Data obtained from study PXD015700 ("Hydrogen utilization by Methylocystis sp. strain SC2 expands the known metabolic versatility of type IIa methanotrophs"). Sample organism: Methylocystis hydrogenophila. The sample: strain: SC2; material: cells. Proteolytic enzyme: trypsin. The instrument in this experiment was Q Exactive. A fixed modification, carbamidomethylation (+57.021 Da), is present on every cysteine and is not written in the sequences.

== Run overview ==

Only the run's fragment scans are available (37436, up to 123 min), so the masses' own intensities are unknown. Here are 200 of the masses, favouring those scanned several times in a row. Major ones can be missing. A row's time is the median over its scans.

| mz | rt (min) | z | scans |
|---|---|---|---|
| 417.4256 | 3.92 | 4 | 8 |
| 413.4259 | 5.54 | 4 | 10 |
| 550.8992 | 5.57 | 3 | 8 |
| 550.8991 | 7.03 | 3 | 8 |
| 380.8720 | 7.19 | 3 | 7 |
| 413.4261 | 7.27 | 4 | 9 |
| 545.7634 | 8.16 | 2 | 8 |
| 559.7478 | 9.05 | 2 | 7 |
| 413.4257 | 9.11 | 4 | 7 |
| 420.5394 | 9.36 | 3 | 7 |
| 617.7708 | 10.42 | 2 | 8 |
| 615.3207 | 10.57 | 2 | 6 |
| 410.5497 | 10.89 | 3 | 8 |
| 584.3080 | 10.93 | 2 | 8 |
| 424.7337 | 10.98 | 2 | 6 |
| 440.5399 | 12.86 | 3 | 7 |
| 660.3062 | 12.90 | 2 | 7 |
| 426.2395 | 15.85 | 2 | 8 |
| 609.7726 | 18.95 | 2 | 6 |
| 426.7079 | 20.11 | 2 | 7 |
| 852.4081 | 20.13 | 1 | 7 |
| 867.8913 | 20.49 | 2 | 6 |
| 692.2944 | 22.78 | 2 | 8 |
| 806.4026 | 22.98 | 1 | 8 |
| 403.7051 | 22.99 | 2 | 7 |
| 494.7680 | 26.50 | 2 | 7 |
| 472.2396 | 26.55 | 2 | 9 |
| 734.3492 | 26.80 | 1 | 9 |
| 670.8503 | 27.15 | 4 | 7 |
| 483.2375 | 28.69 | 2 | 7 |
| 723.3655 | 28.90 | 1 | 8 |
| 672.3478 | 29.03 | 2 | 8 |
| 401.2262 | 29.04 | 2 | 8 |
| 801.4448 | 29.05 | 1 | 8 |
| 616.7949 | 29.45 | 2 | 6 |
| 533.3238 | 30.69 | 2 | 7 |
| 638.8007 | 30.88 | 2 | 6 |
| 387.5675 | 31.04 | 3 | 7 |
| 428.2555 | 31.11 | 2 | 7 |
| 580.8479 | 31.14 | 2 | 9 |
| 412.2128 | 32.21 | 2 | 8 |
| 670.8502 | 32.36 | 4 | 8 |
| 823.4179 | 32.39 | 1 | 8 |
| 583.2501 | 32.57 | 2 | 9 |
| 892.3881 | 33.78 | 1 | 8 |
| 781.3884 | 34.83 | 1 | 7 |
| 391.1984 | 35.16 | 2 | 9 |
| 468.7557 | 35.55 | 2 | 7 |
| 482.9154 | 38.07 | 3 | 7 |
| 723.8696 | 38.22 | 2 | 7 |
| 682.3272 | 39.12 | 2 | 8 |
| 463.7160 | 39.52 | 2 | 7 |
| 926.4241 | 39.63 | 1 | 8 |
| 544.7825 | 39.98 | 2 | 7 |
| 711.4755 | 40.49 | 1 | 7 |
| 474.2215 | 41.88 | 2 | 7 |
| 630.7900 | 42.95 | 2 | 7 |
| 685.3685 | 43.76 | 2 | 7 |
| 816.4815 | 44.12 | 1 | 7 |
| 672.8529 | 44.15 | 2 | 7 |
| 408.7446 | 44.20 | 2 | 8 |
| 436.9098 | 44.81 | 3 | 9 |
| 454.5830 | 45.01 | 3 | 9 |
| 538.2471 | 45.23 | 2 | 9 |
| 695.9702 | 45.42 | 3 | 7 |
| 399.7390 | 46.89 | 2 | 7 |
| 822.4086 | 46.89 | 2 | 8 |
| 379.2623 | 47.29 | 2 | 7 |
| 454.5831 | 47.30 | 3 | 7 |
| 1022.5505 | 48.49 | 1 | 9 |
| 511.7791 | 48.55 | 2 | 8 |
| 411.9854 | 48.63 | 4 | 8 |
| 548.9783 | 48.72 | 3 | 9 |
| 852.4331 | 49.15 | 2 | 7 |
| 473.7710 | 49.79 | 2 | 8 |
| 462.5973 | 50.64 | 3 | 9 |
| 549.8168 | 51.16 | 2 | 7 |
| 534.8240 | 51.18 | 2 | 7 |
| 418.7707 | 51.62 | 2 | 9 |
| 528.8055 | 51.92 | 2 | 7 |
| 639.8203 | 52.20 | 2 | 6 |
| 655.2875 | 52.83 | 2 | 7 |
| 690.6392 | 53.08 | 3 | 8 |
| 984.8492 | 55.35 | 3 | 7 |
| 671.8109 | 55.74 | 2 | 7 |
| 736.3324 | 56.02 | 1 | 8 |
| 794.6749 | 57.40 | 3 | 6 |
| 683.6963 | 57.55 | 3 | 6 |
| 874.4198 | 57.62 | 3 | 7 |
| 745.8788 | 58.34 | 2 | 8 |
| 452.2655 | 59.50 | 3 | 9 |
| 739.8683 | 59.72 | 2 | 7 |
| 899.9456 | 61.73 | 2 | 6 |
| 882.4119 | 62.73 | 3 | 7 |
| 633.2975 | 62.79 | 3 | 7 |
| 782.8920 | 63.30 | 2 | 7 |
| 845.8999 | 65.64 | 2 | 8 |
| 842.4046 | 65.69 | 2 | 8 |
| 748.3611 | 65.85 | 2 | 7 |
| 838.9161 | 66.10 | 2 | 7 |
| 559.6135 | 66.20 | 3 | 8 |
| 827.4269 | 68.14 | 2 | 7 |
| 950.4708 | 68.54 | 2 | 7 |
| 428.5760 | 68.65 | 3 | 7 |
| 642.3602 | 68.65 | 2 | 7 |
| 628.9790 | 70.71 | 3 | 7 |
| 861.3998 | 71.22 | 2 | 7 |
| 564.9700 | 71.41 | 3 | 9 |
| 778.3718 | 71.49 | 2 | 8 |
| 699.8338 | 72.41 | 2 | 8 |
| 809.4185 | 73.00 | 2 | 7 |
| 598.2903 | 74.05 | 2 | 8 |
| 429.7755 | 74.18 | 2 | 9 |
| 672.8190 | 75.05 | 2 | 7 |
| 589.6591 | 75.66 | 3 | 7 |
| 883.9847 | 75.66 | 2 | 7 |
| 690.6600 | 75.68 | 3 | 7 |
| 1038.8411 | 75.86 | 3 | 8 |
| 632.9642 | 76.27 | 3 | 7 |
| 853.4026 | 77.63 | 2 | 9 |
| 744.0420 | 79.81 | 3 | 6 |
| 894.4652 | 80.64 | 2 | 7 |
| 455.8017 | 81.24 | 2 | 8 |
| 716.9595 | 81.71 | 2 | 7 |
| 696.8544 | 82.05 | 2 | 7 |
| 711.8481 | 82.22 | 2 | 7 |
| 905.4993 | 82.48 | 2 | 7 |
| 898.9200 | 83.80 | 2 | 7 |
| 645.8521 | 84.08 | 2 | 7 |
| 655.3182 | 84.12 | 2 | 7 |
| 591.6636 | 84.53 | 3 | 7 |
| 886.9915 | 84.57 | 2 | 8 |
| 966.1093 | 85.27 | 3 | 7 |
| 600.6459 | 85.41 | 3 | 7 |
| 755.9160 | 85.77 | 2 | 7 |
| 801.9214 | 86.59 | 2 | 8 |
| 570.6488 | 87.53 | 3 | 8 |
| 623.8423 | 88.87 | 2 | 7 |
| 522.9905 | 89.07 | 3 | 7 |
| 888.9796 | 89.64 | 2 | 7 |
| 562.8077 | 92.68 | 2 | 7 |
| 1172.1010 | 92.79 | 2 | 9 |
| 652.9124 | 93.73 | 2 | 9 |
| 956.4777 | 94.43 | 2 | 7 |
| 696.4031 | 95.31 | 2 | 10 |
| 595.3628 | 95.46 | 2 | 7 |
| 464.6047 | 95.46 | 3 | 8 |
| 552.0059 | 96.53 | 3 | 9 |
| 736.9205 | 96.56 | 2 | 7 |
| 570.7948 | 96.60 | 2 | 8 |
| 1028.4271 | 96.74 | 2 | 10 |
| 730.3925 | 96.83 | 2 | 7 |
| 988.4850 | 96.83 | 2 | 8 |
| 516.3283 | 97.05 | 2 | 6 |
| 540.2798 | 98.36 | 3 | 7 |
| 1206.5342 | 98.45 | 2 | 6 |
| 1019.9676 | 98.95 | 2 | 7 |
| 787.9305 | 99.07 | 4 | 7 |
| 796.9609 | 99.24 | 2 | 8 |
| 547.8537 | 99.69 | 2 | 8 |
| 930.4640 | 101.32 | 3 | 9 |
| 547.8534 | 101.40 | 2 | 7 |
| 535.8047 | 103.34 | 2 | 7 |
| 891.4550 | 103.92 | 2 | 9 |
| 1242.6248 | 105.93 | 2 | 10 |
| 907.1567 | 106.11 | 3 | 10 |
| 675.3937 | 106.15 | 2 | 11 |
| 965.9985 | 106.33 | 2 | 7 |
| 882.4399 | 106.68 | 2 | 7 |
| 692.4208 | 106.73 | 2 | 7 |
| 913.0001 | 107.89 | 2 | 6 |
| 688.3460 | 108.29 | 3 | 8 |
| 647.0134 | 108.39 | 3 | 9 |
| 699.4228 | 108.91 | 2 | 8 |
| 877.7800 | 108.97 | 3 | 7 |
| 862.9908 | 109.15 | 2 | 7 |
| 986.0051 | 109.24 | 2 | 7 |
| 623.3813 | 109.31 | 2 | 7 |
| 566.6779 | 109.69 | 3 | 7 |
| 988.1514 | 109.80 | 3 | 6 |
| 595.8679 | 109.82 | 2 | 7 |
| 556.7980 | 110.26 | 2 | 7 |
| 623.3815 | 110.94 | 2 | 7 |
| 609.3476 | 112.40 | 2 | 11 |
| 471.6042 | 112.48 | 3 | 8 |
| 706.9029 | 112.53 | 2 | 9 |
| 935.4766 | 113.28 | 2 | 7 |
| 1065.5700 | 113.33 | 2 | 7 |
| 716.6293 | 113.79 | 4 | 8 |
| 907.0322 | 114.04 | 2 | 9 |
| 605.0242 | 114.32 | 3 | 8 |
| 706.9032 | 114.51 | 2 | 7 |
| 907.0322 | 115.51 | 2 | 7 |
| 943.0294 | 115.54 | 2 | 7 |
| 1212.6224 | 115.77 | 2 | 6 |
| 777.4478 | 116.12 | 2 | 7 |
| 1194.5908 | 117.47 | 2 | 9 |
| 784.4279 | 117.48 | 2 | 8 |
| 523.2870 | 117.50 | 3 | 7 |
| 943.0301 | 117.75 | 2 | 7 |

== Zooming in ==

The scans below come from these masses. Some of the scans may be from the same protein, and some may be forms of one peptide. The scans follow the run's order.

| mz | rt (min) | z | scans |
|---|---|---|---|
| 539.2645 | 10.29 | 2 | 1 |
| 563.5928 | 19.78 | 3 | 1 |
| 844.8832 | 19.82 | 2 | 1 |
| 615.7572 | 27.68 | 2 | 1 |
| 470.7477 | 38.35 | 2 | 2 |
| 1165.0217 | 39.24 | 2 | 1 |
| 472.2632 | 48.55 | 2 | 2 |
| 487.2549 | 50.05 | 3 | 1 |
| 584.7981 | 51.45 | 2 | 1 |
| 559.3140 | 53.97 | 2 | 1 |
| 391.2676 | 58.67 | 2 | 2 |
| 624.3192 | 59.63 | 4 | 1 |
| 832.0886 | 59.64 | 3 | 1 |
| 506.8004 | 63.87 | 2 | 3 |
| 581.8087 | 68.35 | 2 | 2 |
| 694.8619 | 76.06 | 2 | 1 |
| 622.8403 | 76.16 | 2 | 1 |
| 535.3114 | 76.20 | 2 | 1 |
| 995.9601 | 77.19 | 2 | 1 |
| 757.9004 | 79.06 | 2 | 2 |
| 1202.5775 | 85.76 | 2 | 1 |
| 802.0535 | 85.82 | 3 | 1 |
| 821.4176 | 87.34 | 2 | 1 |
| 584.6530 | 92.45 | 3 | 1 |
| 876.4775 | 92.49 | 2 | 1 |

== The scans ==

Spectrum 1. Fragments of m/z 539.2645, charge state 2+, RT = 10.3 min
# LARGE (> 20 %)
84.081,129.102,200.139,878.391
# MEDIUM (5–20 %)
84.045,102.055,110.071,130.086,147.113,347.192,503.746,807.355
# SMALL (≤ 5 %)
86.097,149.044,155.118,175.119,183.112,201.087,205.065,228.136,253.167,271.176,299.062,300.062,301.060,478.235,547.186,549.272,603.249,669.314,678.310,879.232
Marked peaks: 129.102: y1-H2O; 878.391: y8; 84.081: immonium K-NH3; 200.139: b2; 147.113: y1; 807.355: y7; 503.746: y9²⁺; 130.086: y1-NH3; 84.045: immonium E-H2O; 347.192: y3; 102.055: immonium E; 678.310: y6; 271.176: b3; 183.112: b2-NH3; 549.272: y5; 201.087: internal-AE; 478.235: y4; 253.167: b3-H2O
Ranking:
* AKAEEAMAEK	99%
Protein: Nucleoid-associated protein F7D13_14305 (F7D13_14305, A0ABX6EMT7, Methylocystis rosea)

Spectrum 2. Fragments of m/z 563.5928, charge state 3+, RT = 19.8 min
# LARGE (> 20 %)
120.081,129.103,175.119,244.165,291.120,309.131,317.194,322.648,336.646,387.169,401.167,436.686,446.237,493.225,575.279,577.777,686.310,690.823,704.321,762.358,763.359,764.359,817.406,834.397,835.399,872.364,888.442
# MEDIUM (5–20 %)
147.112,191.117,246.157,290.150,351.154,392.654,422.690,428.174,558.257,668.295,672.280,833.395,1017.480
Marked peaks: nothing assigned
Ranking: not identified

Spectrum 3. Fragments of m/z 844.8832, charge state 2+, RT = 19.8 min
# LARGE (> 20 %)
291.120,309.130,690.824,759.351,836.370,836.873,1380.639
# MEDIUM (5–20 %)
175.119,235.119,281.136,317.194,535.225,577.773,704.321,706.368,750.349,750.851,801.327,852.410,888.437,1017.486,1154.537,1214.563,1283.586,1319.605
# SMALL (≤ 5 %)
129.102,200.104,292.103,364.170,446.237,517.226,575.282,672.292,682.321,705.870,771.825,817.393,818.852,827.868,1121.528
Marked peaks: nothing assigned
Ranking: unidentified

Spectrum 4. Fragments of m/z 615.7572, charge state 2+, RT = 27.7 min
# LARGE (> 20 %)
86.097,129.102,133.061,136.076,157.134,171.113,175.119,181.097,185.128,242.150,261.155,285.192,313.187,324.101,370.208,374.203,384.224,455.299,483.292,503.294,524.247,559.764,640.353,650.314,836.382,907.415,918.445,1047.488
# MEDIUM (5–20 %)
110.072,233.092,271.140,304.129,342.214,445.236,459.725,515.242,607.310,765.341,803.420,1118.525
Marked peaks: 136.076: immonium Y; 650.314: y6; 907.415: y9; 129.102: y1-H2O; 324.101: b2; 836.382: y8; 261.155: y3; 765.341: y7
Ranking:
* YCAADPYEGGK	99%
Protein: Phosphoribosylformylglycinamidine synthase subunit PurL (purL, A0ABX6EHS2, Methylocystis rosea)

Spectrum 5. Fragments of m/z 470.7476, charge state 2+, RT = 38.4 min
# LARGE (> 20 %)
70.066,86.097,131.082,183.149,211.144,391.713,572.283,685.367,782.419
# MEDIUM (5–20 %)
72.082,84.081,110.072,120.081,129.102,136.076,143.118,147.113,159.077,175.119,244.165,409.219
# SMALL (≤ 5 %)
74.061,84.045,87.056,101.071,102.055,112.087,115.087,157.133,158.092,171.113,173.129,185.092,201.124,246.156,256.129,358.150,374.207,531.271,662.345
Marked peaks: 70.066: immonium P; 572.283: y4; 183.149: internal-PL-CO; 391.713: y6²⁺; 685.367: y5; 131.082: a2; 782.419: y6; 86.097: immonium L/I; 211.144: internal-PL; 409.219: y3; 159.077: b2; 175.119: y1; 136.076: immonium Y; 256.129: b3; 246.156: y2; 374.207: internal-PLY; 158.092: y1-NH3; 112.087: immonium R-NH3
Ranking:
* SAPLYYAR	99%
Protein: PetM family of cytochrome b6f complex subunit 7 (EHO51_14890, A0A3G8M9J3, Methylocystis rosea)

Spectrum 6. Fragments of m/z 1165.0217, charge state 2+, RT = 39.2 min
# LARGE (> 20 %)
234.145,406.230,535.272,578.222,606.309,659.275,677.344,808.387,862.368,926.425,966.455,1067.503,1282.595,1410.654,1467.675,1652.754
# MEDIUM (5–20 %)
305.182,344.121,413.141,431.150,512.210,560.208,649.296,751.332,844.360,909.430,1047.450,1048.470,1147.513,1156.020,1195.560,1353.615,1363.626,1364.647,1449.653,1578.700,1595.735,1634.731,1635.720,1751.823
Marked peaks: 1652.754: y18; 1467.675: y16; 1282.595: y13; 1067.503: y11; 966.455: y10; 606.309: y6; 406.230: y4; 578.222: b7; 677.344: y7; 1410.654: y15; 535.272: y5; 234.145: y2; 808.387: y8; 659.275: b8-H2O; 862.368: b10; 1195.560: y12; 1751.823: y19; 560.208: b7-H2O; 1635.720: y18-NH3; 305.182: y3; 1156.020: parent-H2O²⁺; 1578.700: y17-NH3; 1595.735: y17; 909.430: y9; 844.360: b10-H2O; 1047.450: b13; 1634.731: y18-H2O; 1449.653: y16-H2O
Ranking:
* FSGGGGDVGQGGASQTGTMAAETASK	99%
Protein: Microcin C ABC transporter permease YejB (F7D13_02650, A0ABX6EED7, Methylocystis rosea)

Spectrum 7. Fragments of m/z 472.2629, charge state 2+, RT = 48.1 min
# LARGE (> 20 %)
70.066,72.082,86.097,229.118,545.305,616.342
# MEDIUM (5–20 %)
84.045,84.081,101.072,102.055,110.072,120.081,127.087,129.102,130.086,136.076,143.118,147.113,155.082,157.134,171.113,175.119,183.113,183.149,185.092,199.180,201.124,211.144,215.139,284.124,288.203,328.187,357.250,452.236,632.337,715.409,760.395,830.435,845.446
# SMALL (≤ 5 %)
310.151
Marked peaks: 86.097: immonium L/I; 72.082: immonium V; 616.342: y6; 545.305: y5; 229.118: b2; 715.409: y7; 175.119: y1; 201.124: a2; 830.435: y8; 288.203: y2; 102.055: immonium E; 171.113: internal-VA; 84.045: immonium E-H2O; 143.118: internal-VA-CO; 328.187: b3
Ranking:
* IDVAGAELR	99%
Protein: 8-amino-7-oxononanoate synthase (EHO51_02015, A0A3G8M396, Methylocystis rosea)

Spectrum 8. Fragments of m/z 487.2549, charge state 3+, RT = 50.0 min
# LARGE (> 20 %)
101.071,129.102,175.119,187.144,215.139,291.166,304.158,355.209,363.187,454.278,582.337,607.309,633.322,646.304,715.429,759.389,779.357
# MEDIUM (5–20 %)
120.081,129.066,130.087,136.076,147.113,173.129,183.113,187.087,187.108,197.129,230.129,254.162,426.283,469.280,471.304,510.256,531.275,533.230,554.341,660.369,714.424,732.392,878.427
Marked peaks: 607.309: y5; 582.337: b5; 454.278: b4; 779.357: y7; 304.158: y5²⁺; 101.071: immonium Q; 355.209: b3; 363.187: y3; 129.102: y1-H2O; 878.427: y8; 426.283: a4; 147.113: y1; 120.081: immonium F; 254.162: b2; 554.341: a5; 510.256: y4; 130.087: y1-NH3
Ranking:
* RPTVQVGDPFSEK	99%
Protein: Phosphoribosylformylglycinamidine synthase subunit PurL (purL, A0ABX6EHS2, Methylocystis rosea)

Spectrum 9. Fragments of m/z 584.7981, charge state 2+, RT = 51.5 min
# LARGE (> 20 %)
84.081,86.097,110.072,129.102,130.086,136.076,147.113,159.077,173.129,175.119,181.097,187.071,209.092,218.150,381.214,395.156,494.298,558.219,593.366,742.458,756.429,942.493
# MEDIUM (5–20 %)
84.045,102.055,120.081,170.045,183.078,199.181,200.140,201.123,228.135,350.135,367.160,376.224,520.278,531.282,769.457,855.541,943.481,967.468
Marked peaks: 187.071: internal-GE; 86.097: immonium L/I; 209.092: b2-H2O; 129.102: y1-H2O; 756.429: y6; 381.214: y3; 494.298: y4; 218.150: y2; 147.113: y1; 136.076: immonium Y; 593.366: y5; 395.156: b4-H2O; 942.493: y8; 159.077: internal-GE-CO; 84.081: immonium K-NH3; 130.086: y1-NH3; 558.219: b5-H2O; 350.135: internal-GEY; 102.055: a1; 520.278: y9²⁺; 376.224: internal-YVL; 201.123: y2-NH3; 200.140: y2-H2O; 84.045: immonium E-H2O
Ranking:
* EPGEYVLYAK	99%
Protein: Uncharacterized protein (EHO51_11480, A0A3G8M6S9, Methylocystis rosea)

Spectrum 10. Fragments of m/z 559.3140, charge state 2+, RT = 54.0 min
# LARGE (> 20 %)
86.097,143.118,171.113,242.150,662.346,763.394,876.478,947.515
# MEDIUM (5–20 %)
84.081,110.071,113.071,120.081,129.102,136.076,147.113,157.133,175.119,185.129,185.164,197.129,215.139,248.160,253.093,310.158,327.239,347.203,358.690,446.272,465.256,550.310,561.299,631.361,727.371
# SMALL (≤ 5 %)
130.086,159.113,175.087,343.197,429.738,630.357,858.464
Marked peaks: 763.394: y7; 242.150: b3; 171.113: b2; 143.118: a2; 86.097: immonium L/I; 662.346: y6; 876.478: y8; 947.515: y9; 157.133: internal-LA-CO; 446.272: y4; 561.299: y5; 175.119: y1; 197.129: internal-LT-H2O; 185.129: internal-LA; 465.256: y9-H2O²⁺; 215.139: internal-LT; 550.310: parent-H2O²⁺; 347.203: y3; 858.464: y8-H2O; 429.738: y8-H2O²⁺
Ranking:
* GLALTTDVTAR	99%
Protein: Phosphoribosylformylglycinamidine synthase subunit PurL (purL, A0ABX6EHS2, Methylocystis rosea)

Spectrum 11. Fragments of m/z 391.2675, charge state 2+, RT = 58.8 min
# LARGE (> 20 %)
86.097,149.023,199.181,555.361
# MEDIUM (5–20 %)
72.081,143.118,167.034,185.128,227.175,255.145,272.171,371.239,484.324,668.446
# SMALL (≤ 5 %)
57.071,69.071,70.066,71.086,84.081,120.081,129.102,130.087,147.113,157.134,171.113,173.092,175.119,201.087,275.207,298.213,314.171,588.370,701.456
Marked peaks: 86.097: immonium L/I; 555.361: y5; 199.181: a2; 227.175: b2; 72.081: immonium V; 484.324: y4; 255.145: y2-NH3; 668.446: y6; 272.171: y2; 371.239: y3; 185.128: internal-IA; 298.213: b3; 175.119: y1; 157.134: internal-IA-CO; 70.066: immonium P
Ranking:
* IIALVPR	50%
* LLALVPR	50%
These differ only by I and L, which have the same mass.
Protein: Cytochrome P450 (cyc, A0A9W6LQL1, Methylocystis echinoides)

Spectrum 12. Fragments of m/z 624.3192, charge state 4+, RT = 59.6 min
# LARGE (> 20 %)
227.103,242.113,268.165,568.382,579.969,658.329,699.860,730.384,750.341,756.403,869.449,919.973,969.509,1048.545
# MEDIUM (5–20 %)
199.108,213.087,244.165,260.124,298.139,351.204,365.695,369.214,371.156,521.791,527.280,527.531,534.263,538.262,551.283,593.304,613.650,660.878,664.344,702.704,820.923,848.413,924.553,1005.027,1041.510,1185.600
Marked peaks: 869.449: y16²⁺; 919.973: y17²⁺; 579.969: y16³⁺; 242.113: b3-H2O; 750.341: y6; 227.103: internal-EP; 969.509: y18²⁺; 699.860: y13²⁺; 268.165: internal-PAV; 756.403: y14²⁺; 1048.545: y9; 371.156: b4-H2O; 369.214: internal-PAVT; 664.344: y12²⁺; 593.304: y10²⁺; 260.124: b3; 1005.027: y19²⁺; 199.108: internal-TP; 702.704: y20³⁺; 820.923: y15²⁺; 213.087: internal-PD; 538.262: y4; 298.139: internal-EPA; 1185.600: y10; 613.650: y17³⁺
Ranking:
* SATEPAVTPELAAAHGLKPDEYAR	99%
Protein: Phosphoribosylformylglycinamidine synthase subunit PurL (purL, A0ABX6EHS2, Methylocystis rosea)

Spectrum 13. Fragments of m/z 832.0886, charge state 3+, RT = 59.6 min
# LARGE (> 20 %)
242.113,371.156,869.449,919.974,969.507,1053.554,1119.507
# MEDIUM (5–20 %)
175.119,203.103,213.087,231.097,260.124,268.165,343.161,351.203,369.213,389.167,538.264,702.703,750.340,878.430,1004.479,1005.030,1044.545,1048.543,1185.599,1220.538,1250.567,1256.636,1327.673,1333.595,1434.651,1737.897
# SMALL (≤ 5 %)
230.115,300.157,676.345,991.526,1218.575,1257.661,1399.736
The same neutral mass as scan 12, in a different charge state and at about the same time. Recurring here: that scan's y4, y6, y9, y10, y16²⁺, y17²⁺, y18²⁺ and y19²⁺.
Marked peaks: 1053.554: y20²⁺; 869.449: y16²⁺; 919.974: y17²⁺; 242.113: b3-H2O; 969.507: y18²⁺; 371.156: b4-H2O; 231.097: internal-TE; 260.124: b3; 1005.030: y19²⁺; 750.340: y6; 268.165: internal-PAV; 1048.543: y9; 213.087: internal-PD; 1185.599: y10; 369.213: internal-PAVT; 1737.897: y16; 538.264: y4; 1256.636: y11; 203.103: internal-TE-CO; 175.119: y1; 1327.673: y12; 1044.545: y20-H2O²⁺; 389.167: b4; 878.430: y7; 991.526: y8
Ranking:
* SATEPAVTPELAAAHGLKPDEYAR	99%
Protein: Phosphoribosylformylglycinamidine synthase subunit PurL (purL, A0ABX6EHS2, Methylocystis rosea)

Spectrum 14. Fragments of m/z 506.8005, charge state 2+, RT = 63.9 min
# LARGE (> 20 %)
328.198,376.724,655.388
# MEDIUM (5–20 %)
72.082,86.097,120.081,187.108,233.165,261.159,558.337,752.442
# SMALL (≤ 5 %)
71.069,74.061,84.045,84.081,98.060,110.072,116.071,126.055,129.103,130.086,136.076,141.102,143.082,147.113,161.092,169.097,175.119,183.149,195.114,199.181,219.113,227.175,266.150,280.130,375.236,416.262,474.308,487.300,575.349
Marked peaks: 376.724: y8²⁺; 328.198: y7²⁺; 655.388: y7; 752.442: y8; 86.097: immonium L/I; 233.165: a2; 120.081: immonium F; 558.337: y6; 261.159: b2; 487.300: y5; 175.119: y1; 169.097: internal-PA; 195.114: internal-PP; 266.150: internal-PPA; 416.262: y4; 141.102: internal-PA-CO; 143.082: internal-AA
Ranking:
* LFPPAAAIGR	99%
Protein: Cytochrome P450 (cyc, A0A9W6LQL1, Methylocystis echinoides)

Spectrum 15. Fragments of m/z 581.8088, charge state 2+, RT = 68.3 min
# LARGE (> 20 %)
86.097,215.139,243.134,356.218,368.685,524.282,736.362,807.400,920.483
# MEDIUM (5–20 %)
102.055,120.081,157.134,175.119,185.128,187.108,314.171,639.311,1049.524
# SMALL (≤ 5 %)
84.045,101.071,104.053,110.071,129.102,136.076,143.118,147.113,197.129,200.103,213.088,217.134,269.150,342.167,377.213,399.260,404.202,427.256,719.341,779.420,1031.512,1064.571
Marked peaks: 736.362: y6; 243.134: b2; 86.097: immonium L/I; 920.483: y8; 215.139: a2; 807.400: y7; 368.685: y6²⁺; 356.218: b3; 524.282: y4; 120.081: immonium F; 185.128: internal-LA; 639.311: y5; 1049.524: y9; 314.171: internal-ELA; 157.134: internal-LA-CO; 175.119: y1; 102.055: immonium E; 427.256: b4; 404.202: y7²⁺; 213.088: internal-PD; 399.260: a4; 84.045: immonium E-H2O; 719.341: y6-NH3; 377.213: y3; 1031.512: y9-H2O
Ranking:
* IELAPDFTTR	99%
Protein: Cytochrome P450 (cyc, A0A9W6LQL1, Methylocystis echinoides)

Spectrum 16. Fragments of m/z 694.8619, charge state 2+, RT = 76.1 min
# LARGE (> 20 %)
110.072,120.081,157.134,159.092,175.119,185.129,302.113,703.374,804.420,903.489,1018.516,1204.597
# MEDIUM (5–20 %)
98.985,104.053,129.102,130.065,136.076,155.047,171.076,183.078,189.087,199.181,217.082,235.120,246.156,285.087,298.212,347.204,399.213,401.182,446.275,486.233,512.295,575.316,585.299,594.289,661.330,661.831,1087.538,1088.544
Marked peaks: 159.092: immonium W; 804.420: y7; 1018.516: y9; 157.134: a2; 903.489: y8; 302.113: internal-WD; 1204.597: y10; 185.129: b2; 703.374: y6; 175.119: y1; 575.316: y5; 347.204: y3; 486.233: b4; 446.275: y4; 594.289: y10-NH3²⁺; 246.156: y2; 585.299: b5; 401.182: internal-WDV
Ranking:
* ALWDVTQEVTAR	99%
Protein: Heme chaperone HemW (F7D13_14255, A0ABX6EKS1, Methylocystis rosea)

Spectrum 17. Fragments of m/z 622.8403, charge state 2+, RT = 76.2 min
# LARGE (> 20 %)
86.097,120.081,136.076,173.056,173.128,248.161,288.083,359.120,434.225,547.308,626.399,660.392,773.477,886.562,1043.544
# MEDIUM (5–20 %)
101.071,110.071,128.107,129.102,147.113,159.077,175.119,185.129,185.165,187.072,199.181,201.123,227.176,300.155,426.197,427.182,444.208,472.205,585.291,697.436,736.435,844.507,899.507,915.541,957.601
Marked peaks: 773.477: y7; 288.083: b3; 359.120: b4; 86.097: immonium L/I; 434.225: y4; 660.392: y6; 547.308: y5; 886.562: y8; 248.161: y2; 173.056: b2; 129.102: y1-H2O; 147.113: y1; 444.208: a5; 187.072: internal-DA; 227.176: internal-IL; 472.205: b5; 199.181: internal-IL-CO; 159.077: internal-DA-CO; 957.601: y9; 585.291: b6; 300.155: internal-DAI; 185.129: internal-AI
Ranking:
* DGDAILLIGETK	99%
Protein: Phosphoribosylformylglycinamidine synthase subunit PurL (purL, A0ABX6EHS2, Methylocystis rosea)

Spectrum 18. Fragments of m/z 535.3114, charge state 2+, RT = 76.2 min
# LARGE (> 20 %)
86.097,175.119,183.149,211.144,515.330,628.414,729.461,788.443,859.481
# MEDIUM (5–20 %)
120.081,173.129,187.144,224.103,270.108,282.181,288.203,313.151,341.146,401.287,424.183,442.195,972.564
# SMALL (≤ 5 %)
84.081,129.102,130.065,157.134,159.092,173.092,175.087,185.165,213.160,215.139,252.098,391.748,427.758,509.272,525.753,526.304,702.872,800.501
Marked peaks: 183.149: a2; 859.481: y7; 628.414: y5; 86.097: immonium L/I; 211.144: b2; 515.330: y4; 175.119: y1; 788.443: y6; 972.564: y8; 288.203: y2; 401.287: y3; 282.181: b3; 526.304: parent-H2O²⁺
Ranking:
* PIACLNLLR	99%
Protein: Phosphoribosylformylglycinamidine synthase subunit PurL (purL, A0ABX6EHS2, Methylocystis rosea)

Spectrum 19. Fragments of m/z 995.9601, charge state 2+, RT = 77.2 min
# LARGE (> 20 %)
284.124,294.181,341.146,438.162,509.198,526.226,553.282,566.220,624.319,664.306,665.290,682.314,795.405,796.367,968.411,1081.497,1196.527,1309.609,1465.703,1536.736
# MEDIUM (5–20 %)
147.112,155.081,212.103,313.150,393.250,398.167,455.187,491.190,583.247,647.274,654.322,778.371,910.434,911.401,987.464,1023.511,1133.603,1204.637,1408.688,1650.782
Marked peaks: 1309.609: y12; 968.411: y9; 1196.527: y11; 1465.703: y14; 1081.497: y10; 624.319: y5; 796.367: y7; 509.198: b6-NH3; 665.290: b8-NH3; 294.181: y2; 341.146: b4; 284.124: internal-PGE; 682.314: b8; 438.162: b5-NH3; 1536.736: y15; 566.220: b7-NH3; 526.226: b6; 553.282: y4; 664.306: b8-H2O; 795.405: b9; 1408.688: y13; 1650.782: y16; 455.187: b5; 155.081: b2; 911.401: y8; 910.434: b10; 212.103: b3; 398.167: internal-PGEN; 583.247: b7; 778.371: b9-NH3; 1023.511: b11; 147.112: y1; 654.322: a8; 313.150: a4; 393.250: y3
Ranking:
* GPGENAGVIDIGDGDACVFK	99%
Protein: Phosphoribosylformylglycinamidine synthase subunit PurL (purL, A0ABX6EHS2, Methylocystis rosea)

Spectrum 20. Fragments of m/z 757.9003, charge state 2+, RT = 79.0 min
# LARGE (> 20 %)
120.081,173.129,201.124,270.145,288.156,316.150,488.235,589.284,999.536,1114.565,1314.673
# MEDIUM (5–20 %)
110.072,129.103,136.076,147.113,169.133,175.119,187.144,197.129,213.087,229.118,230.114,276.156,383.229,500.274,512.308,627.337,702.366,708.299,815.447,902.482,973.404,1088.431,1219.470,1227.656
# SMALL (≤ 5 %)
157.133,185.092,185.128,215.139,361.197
Marked peaks: 173.129: a2; 999.536: y9; 201.124: b2; 488.235: y4; 1114.565: y10; 270.145: b3-H2O; 288.156: b3; 316.150: internal-SID; 589.284: y5; 1314.673: y12; 702.366: y6; 197.129: internal-LT-H2O; 500.274: y9²⁺; 276.156: y2; 147.113: y1; 129.103: y1-H2O; 383.229: b4-H2O; 1227.656: y11; 213.087: internal-DP; 187.144: internal-LT-CO; 902.482: y8; 815.447: y7; 512.308: internal-PSLLT; 229.118: internal-ID; 215.139: internal-LT; 185.092: internal-PS
Ranking:
* SISIDPSLLTPDEK	99%
Protein: Nucleoid-associated protein F7D13_14305 (F7D13_14305, A0ABX6EMT7, Methylocystis rosea)

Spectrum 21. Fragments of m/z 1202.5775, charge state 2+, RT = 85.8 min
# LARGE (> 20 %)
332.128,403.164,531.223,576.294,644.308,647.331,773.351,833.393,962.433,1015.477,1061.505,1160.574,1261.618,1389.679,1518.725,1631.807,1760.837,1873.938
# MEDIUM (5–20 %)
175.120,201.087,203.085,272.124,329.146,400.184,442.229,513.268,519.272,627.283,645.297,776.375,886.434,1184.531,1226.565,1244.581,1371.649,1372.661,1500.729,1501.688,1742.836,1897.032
Marked peaks: 1061.505: y11; 833.393: y9; 1518.725: y15; 962.433: y10; 1261.618: y13; 1389.679: y14; 1631.807: y16; 1760.837: y17; 1160.574: y12; 1873.938: y18; 647.331: y7; 531.223: b5; 332.128: b3; 773.351: b7; 644.308: b6; 576.294: y6; 403.164: b4; 1015.477: b9; 886.434: b8; 1372.661: y14-NH3; 203.085: b2; 175.120: y1; 1244.581: b11; 1742.836: y17-H2O; 776.375: y8; 519.272: y5; 1501.688: y15-NH3; 329.146: internal-EAQ; 400.184: internal-AEAQ; 1226.565: b11-H2O; 272.124: internal-AEA; 201.087: internal-AE; 627.283: b6-NH3; 442.229: internal-EAQL
Ranking:
* MAEAQLELEQTVVEGEAGGGMVR	99%
Protein: Nucleoid-associated protein F7D13_14305 (F7D13_14305, A0ABX6EMT7, Methylocystis rosea)

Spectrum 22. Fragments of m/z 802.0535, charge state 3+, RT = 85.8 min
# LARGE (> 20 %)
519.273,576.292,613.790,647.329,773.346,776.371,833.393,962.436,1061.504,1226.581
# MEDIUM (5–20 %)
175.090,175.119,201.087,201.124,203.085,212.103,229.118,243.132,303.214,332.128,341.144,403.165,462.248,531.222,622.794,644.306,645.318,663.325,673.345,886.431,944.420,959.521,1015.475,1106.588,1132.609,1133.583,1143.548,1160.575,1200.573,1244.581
Same neutral mass as scan 21, at another charge and at about the same time. Recurring here: scan 21's y5, y6, y7, y8, y9, y10, y11 and y12.
Marked peaks: 833.393: y9; 1061.504: y11; 962.436: y10; 576.292: y6; 647.329: y7; 773.346: b7; 519.273: y5; 776.371: y8; 1226.581: b11-H2O; 644.306: b6; 1015.475: b9; 886.431: b8; 175.119: y1; 203.085: b2; 332.128: b3; 229.118: internal-VE; 1160.575: y12; 201.124: internal-TV; 201.087: internal-AE; 531.222: b5; 175.090: a2; 403.165: b4; 1244.581: b11; 243.132: internal-LE; 462.248: y4; 944.420: y10-H2O
Ranking:
* MAEAQLELEQTVVEGEAGGGMVR	99%
Protein: Nucleoid-associated protein F7D13_14305 (F7D13_14305, A0ABX6EMT7, Methylocystis rosea)

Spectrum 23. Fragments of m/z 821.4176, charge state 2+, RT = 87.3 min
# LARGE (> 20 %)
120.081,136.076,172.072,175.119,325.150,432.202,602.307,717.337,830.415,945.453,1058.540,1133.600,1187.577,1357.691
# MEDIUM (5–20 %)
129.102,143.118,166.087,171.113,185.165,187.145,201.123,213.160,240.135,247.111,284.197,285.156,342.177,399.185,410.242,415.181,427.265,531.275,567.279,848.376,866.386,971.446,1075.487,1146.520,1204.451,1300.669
Marked peaks: 432.202: y3; 1187.577: y10; 945.453: y8; 1058.540: y9; 172.072: b2; 717.337: y6; 602.307: y5; 1357.691: y12; 830.415: y7; 175.119: y1; 325.150: b4-NH3; 342.177: b4; 285.156: b3; 171.113: internal-LG; 143.118: internal-LG-CO; 531.275: y4; 1300.669: y11; 567.279: b6-NH3; 284.197: internal-LGI; 415.181: y3-NH3
Ranking:
* GNLGIELDLDAVPCR	99%
Protein: Phosphoribosylformylglycinamidine synthase subunit PurL (purL, A0ABX6EHS2, Methylocystis rosea)

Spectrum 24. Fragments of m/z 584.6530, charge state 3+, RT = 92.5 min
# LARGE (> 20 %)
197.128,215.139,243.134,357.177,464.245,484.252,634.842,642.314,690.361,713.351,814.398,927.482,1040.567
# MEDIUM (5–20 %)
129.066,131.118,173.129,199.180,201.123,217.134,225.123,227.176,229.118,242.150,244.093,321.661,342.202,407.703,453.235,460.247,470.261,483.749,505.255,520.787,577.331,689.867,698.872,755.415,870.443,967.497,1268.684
Marked peaks: 215.139: a2; 927.482: y8; 814.398: y7; 357.177: y6²⁺; 713.351: y6; 464.245: y8²⁺; 642.314: y5; 690.361: y12-NH3²⁺; 634.842: y11²⁺; 243.134: b2; 1040.567: y9; 505.255: y4; 242.150: internal-LQ; 229.118: internal-DL; 244.093: internal-QD; 520.787: y9²⁺; 407.703: y7²⁺; 342.202: internal-DLI; 470.261: internal-ILQD; 698.872: y12²⁺; 755.415: y13²⁺; 201.123: internal-DL-CO; 225.123: b2-H2O; 199.180: internal-IL-CO; 689.867: b12²⁺; 577.331: y10²⁺; 1268.684: y11; 321.661: y5²⁺; 227.176: internal-IL
Ranking:
* EILQDLILTAHMQAR	99%
Protein: Nucleoid-associated protein F7D13_14305 (F7D13_14305, A0ABX6EMT7, Methylocystis rosea)

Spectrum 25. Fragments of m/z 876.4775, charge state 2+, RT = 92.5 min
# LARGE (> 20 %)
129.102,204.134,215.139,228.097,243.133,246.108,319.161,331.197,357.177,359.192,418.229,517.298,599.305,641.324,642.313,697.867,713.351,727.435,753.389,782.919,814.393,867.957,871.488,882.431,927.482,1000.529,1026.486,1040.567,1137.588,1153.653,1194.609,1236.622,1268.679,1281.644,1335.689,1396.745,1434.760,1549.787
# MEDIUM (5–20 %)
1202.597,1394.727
The same neutral mass as scan 24, in a different charge state and at about the same time. Shared peaks include scan 24's b2, y5, y6, y7, y8, y9 and y11.
Marked peaks: 927.482: y8; 814.393: y7; 1040.567: y9; 867.957: parent-NH3²⁺; 1268.679: y11; 357.177: internal-LQD; 243.133: b2; 215.139: a2; 713.351: y6; 642.313: y5; 1153.653: y10; 1396.745: y12; 599.305: b5
Ranking:
* EILQDLILTAHMQAR	99%
Protein: Nucleoid-associated protein F7D13_14305 (F7D13_14305, A0ABX6EMT7, Methylocystis rosea)

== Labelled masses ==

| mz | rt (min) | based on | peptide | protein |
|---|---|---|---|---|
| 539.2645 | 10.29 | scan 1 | AKAEEAMAEK | Nucleoid-associated protein F7D13_14305 (A0ABX6EMT7) |
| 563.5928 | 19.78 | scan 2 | unknown | - |
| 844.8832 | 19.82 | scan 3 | unknown | - |
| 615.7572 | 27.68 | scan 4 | YCAADPYEGGK | purL |
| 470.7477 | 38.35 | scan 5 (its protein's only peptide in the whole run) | SAPLYYAR | PetM family of cytochrome b6f complex subunit 7 (A0A3G8M9J3) (rests on one peptide) |
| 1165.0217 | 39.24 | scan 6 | FSGGGGDVGQGGASQTGTMAAETASK | Microcin C ABC transporter permease YejB (A0ABX6EED7) |
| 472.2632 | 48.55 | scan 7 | IDVAGAELR | 8-amino-7-oxononanoate synthase (A0A3G8M396) |
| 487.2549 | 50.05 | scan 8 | RPTVQVGDPFSEK | purL |
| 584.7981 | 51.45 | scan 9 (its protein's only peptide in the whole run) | EPGEYVLYAK | Uncharacterized protein (A0A3G8M6S9) (rests on one peptide) |
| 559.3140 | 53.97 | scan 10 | GLALTTDVTAR | purL |
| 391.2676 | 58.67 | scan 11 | IIALVPR (I or L uncertain) | cyc |
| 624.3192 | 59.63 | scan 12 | SATEPAVTPELAAAHGLKPDEYAR | purL |
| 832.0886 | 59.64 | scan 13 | SATEPAVTPELAAAHGLKPDEYAR | purL |
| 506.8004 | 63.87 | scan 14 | LFPPAAAIGR | cyc |
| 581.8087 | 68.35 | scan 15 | IELAPDFTTR | cyc |
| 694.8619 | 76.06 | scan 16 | ALWDVTQEVTAR | Heme chaperone HemW (A0ABX6EKS1) |
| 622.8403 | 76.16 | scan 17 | DGDAILLIGETK | purL |
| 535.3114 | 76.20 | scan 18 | PIACLNLLR | purL |
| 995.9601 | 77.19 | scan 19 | GPGENAGVIDIGDGDACVFK | purL |
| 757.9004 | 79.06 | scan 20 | SISIDPSLLTPDEK | Nucleoid-associated protein F7D13_14305 (A0ABX6EMT7) |
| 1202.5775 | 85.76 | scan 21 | MAEAQLELEQTVVEGEAGGGMVR | Nucleoid-associated protein F7D13_14305 (A0ABX6EMT7) |
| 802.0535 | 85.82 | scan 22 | MAEAQLELEQTVVEGEAGGGMVR | Nucleoid-associated protein F7D13_14305 (A0ABX6EMT7) |
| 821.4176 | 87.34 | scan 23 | GNLGIELDLDAVPCR | purL |
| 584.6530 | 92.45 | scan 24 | EILQDLILTAHMQAR | Nucleoid-associated protein F7D13_14305 (A0ABX6EMT7) |
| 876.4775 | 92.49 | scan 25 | EILQDLILTAHMQAR | Nucleoid-associated protein F7D13_14305 (A0ABX6EMT7) |

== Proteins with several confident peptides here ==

- Scans 1, 20, 21, 22, 24 and 25: 4 peptides of Nucleoid-associated protein F7D13_14305 (F7D13_14305, A0ABX6EMT7, Methylocystis rosea). These scans cover residues 17-39 and 50-88 of its 106 residues.
- Scans 4, 8, 10, 12, 13, 17, 18, 19 and 23: 8 peptides of Phosphoribosylformylglycinamidine synthase subunit PurL (purL, A0ABX6EHS2, Methylocystis rosea). These scans cover residues 2-25, 72-91, 125-133, 236-248, 285-299, 450-471 and 569-580 of its 748 residues.
- Scans 11, 14 and 15: 3 peptides of Cytochrome P450 (cyc, A0A9W6LQL1, Methylocystis echinoides). These scans cover residues 114-120, 325-334 and 432-441 of its 453 residues.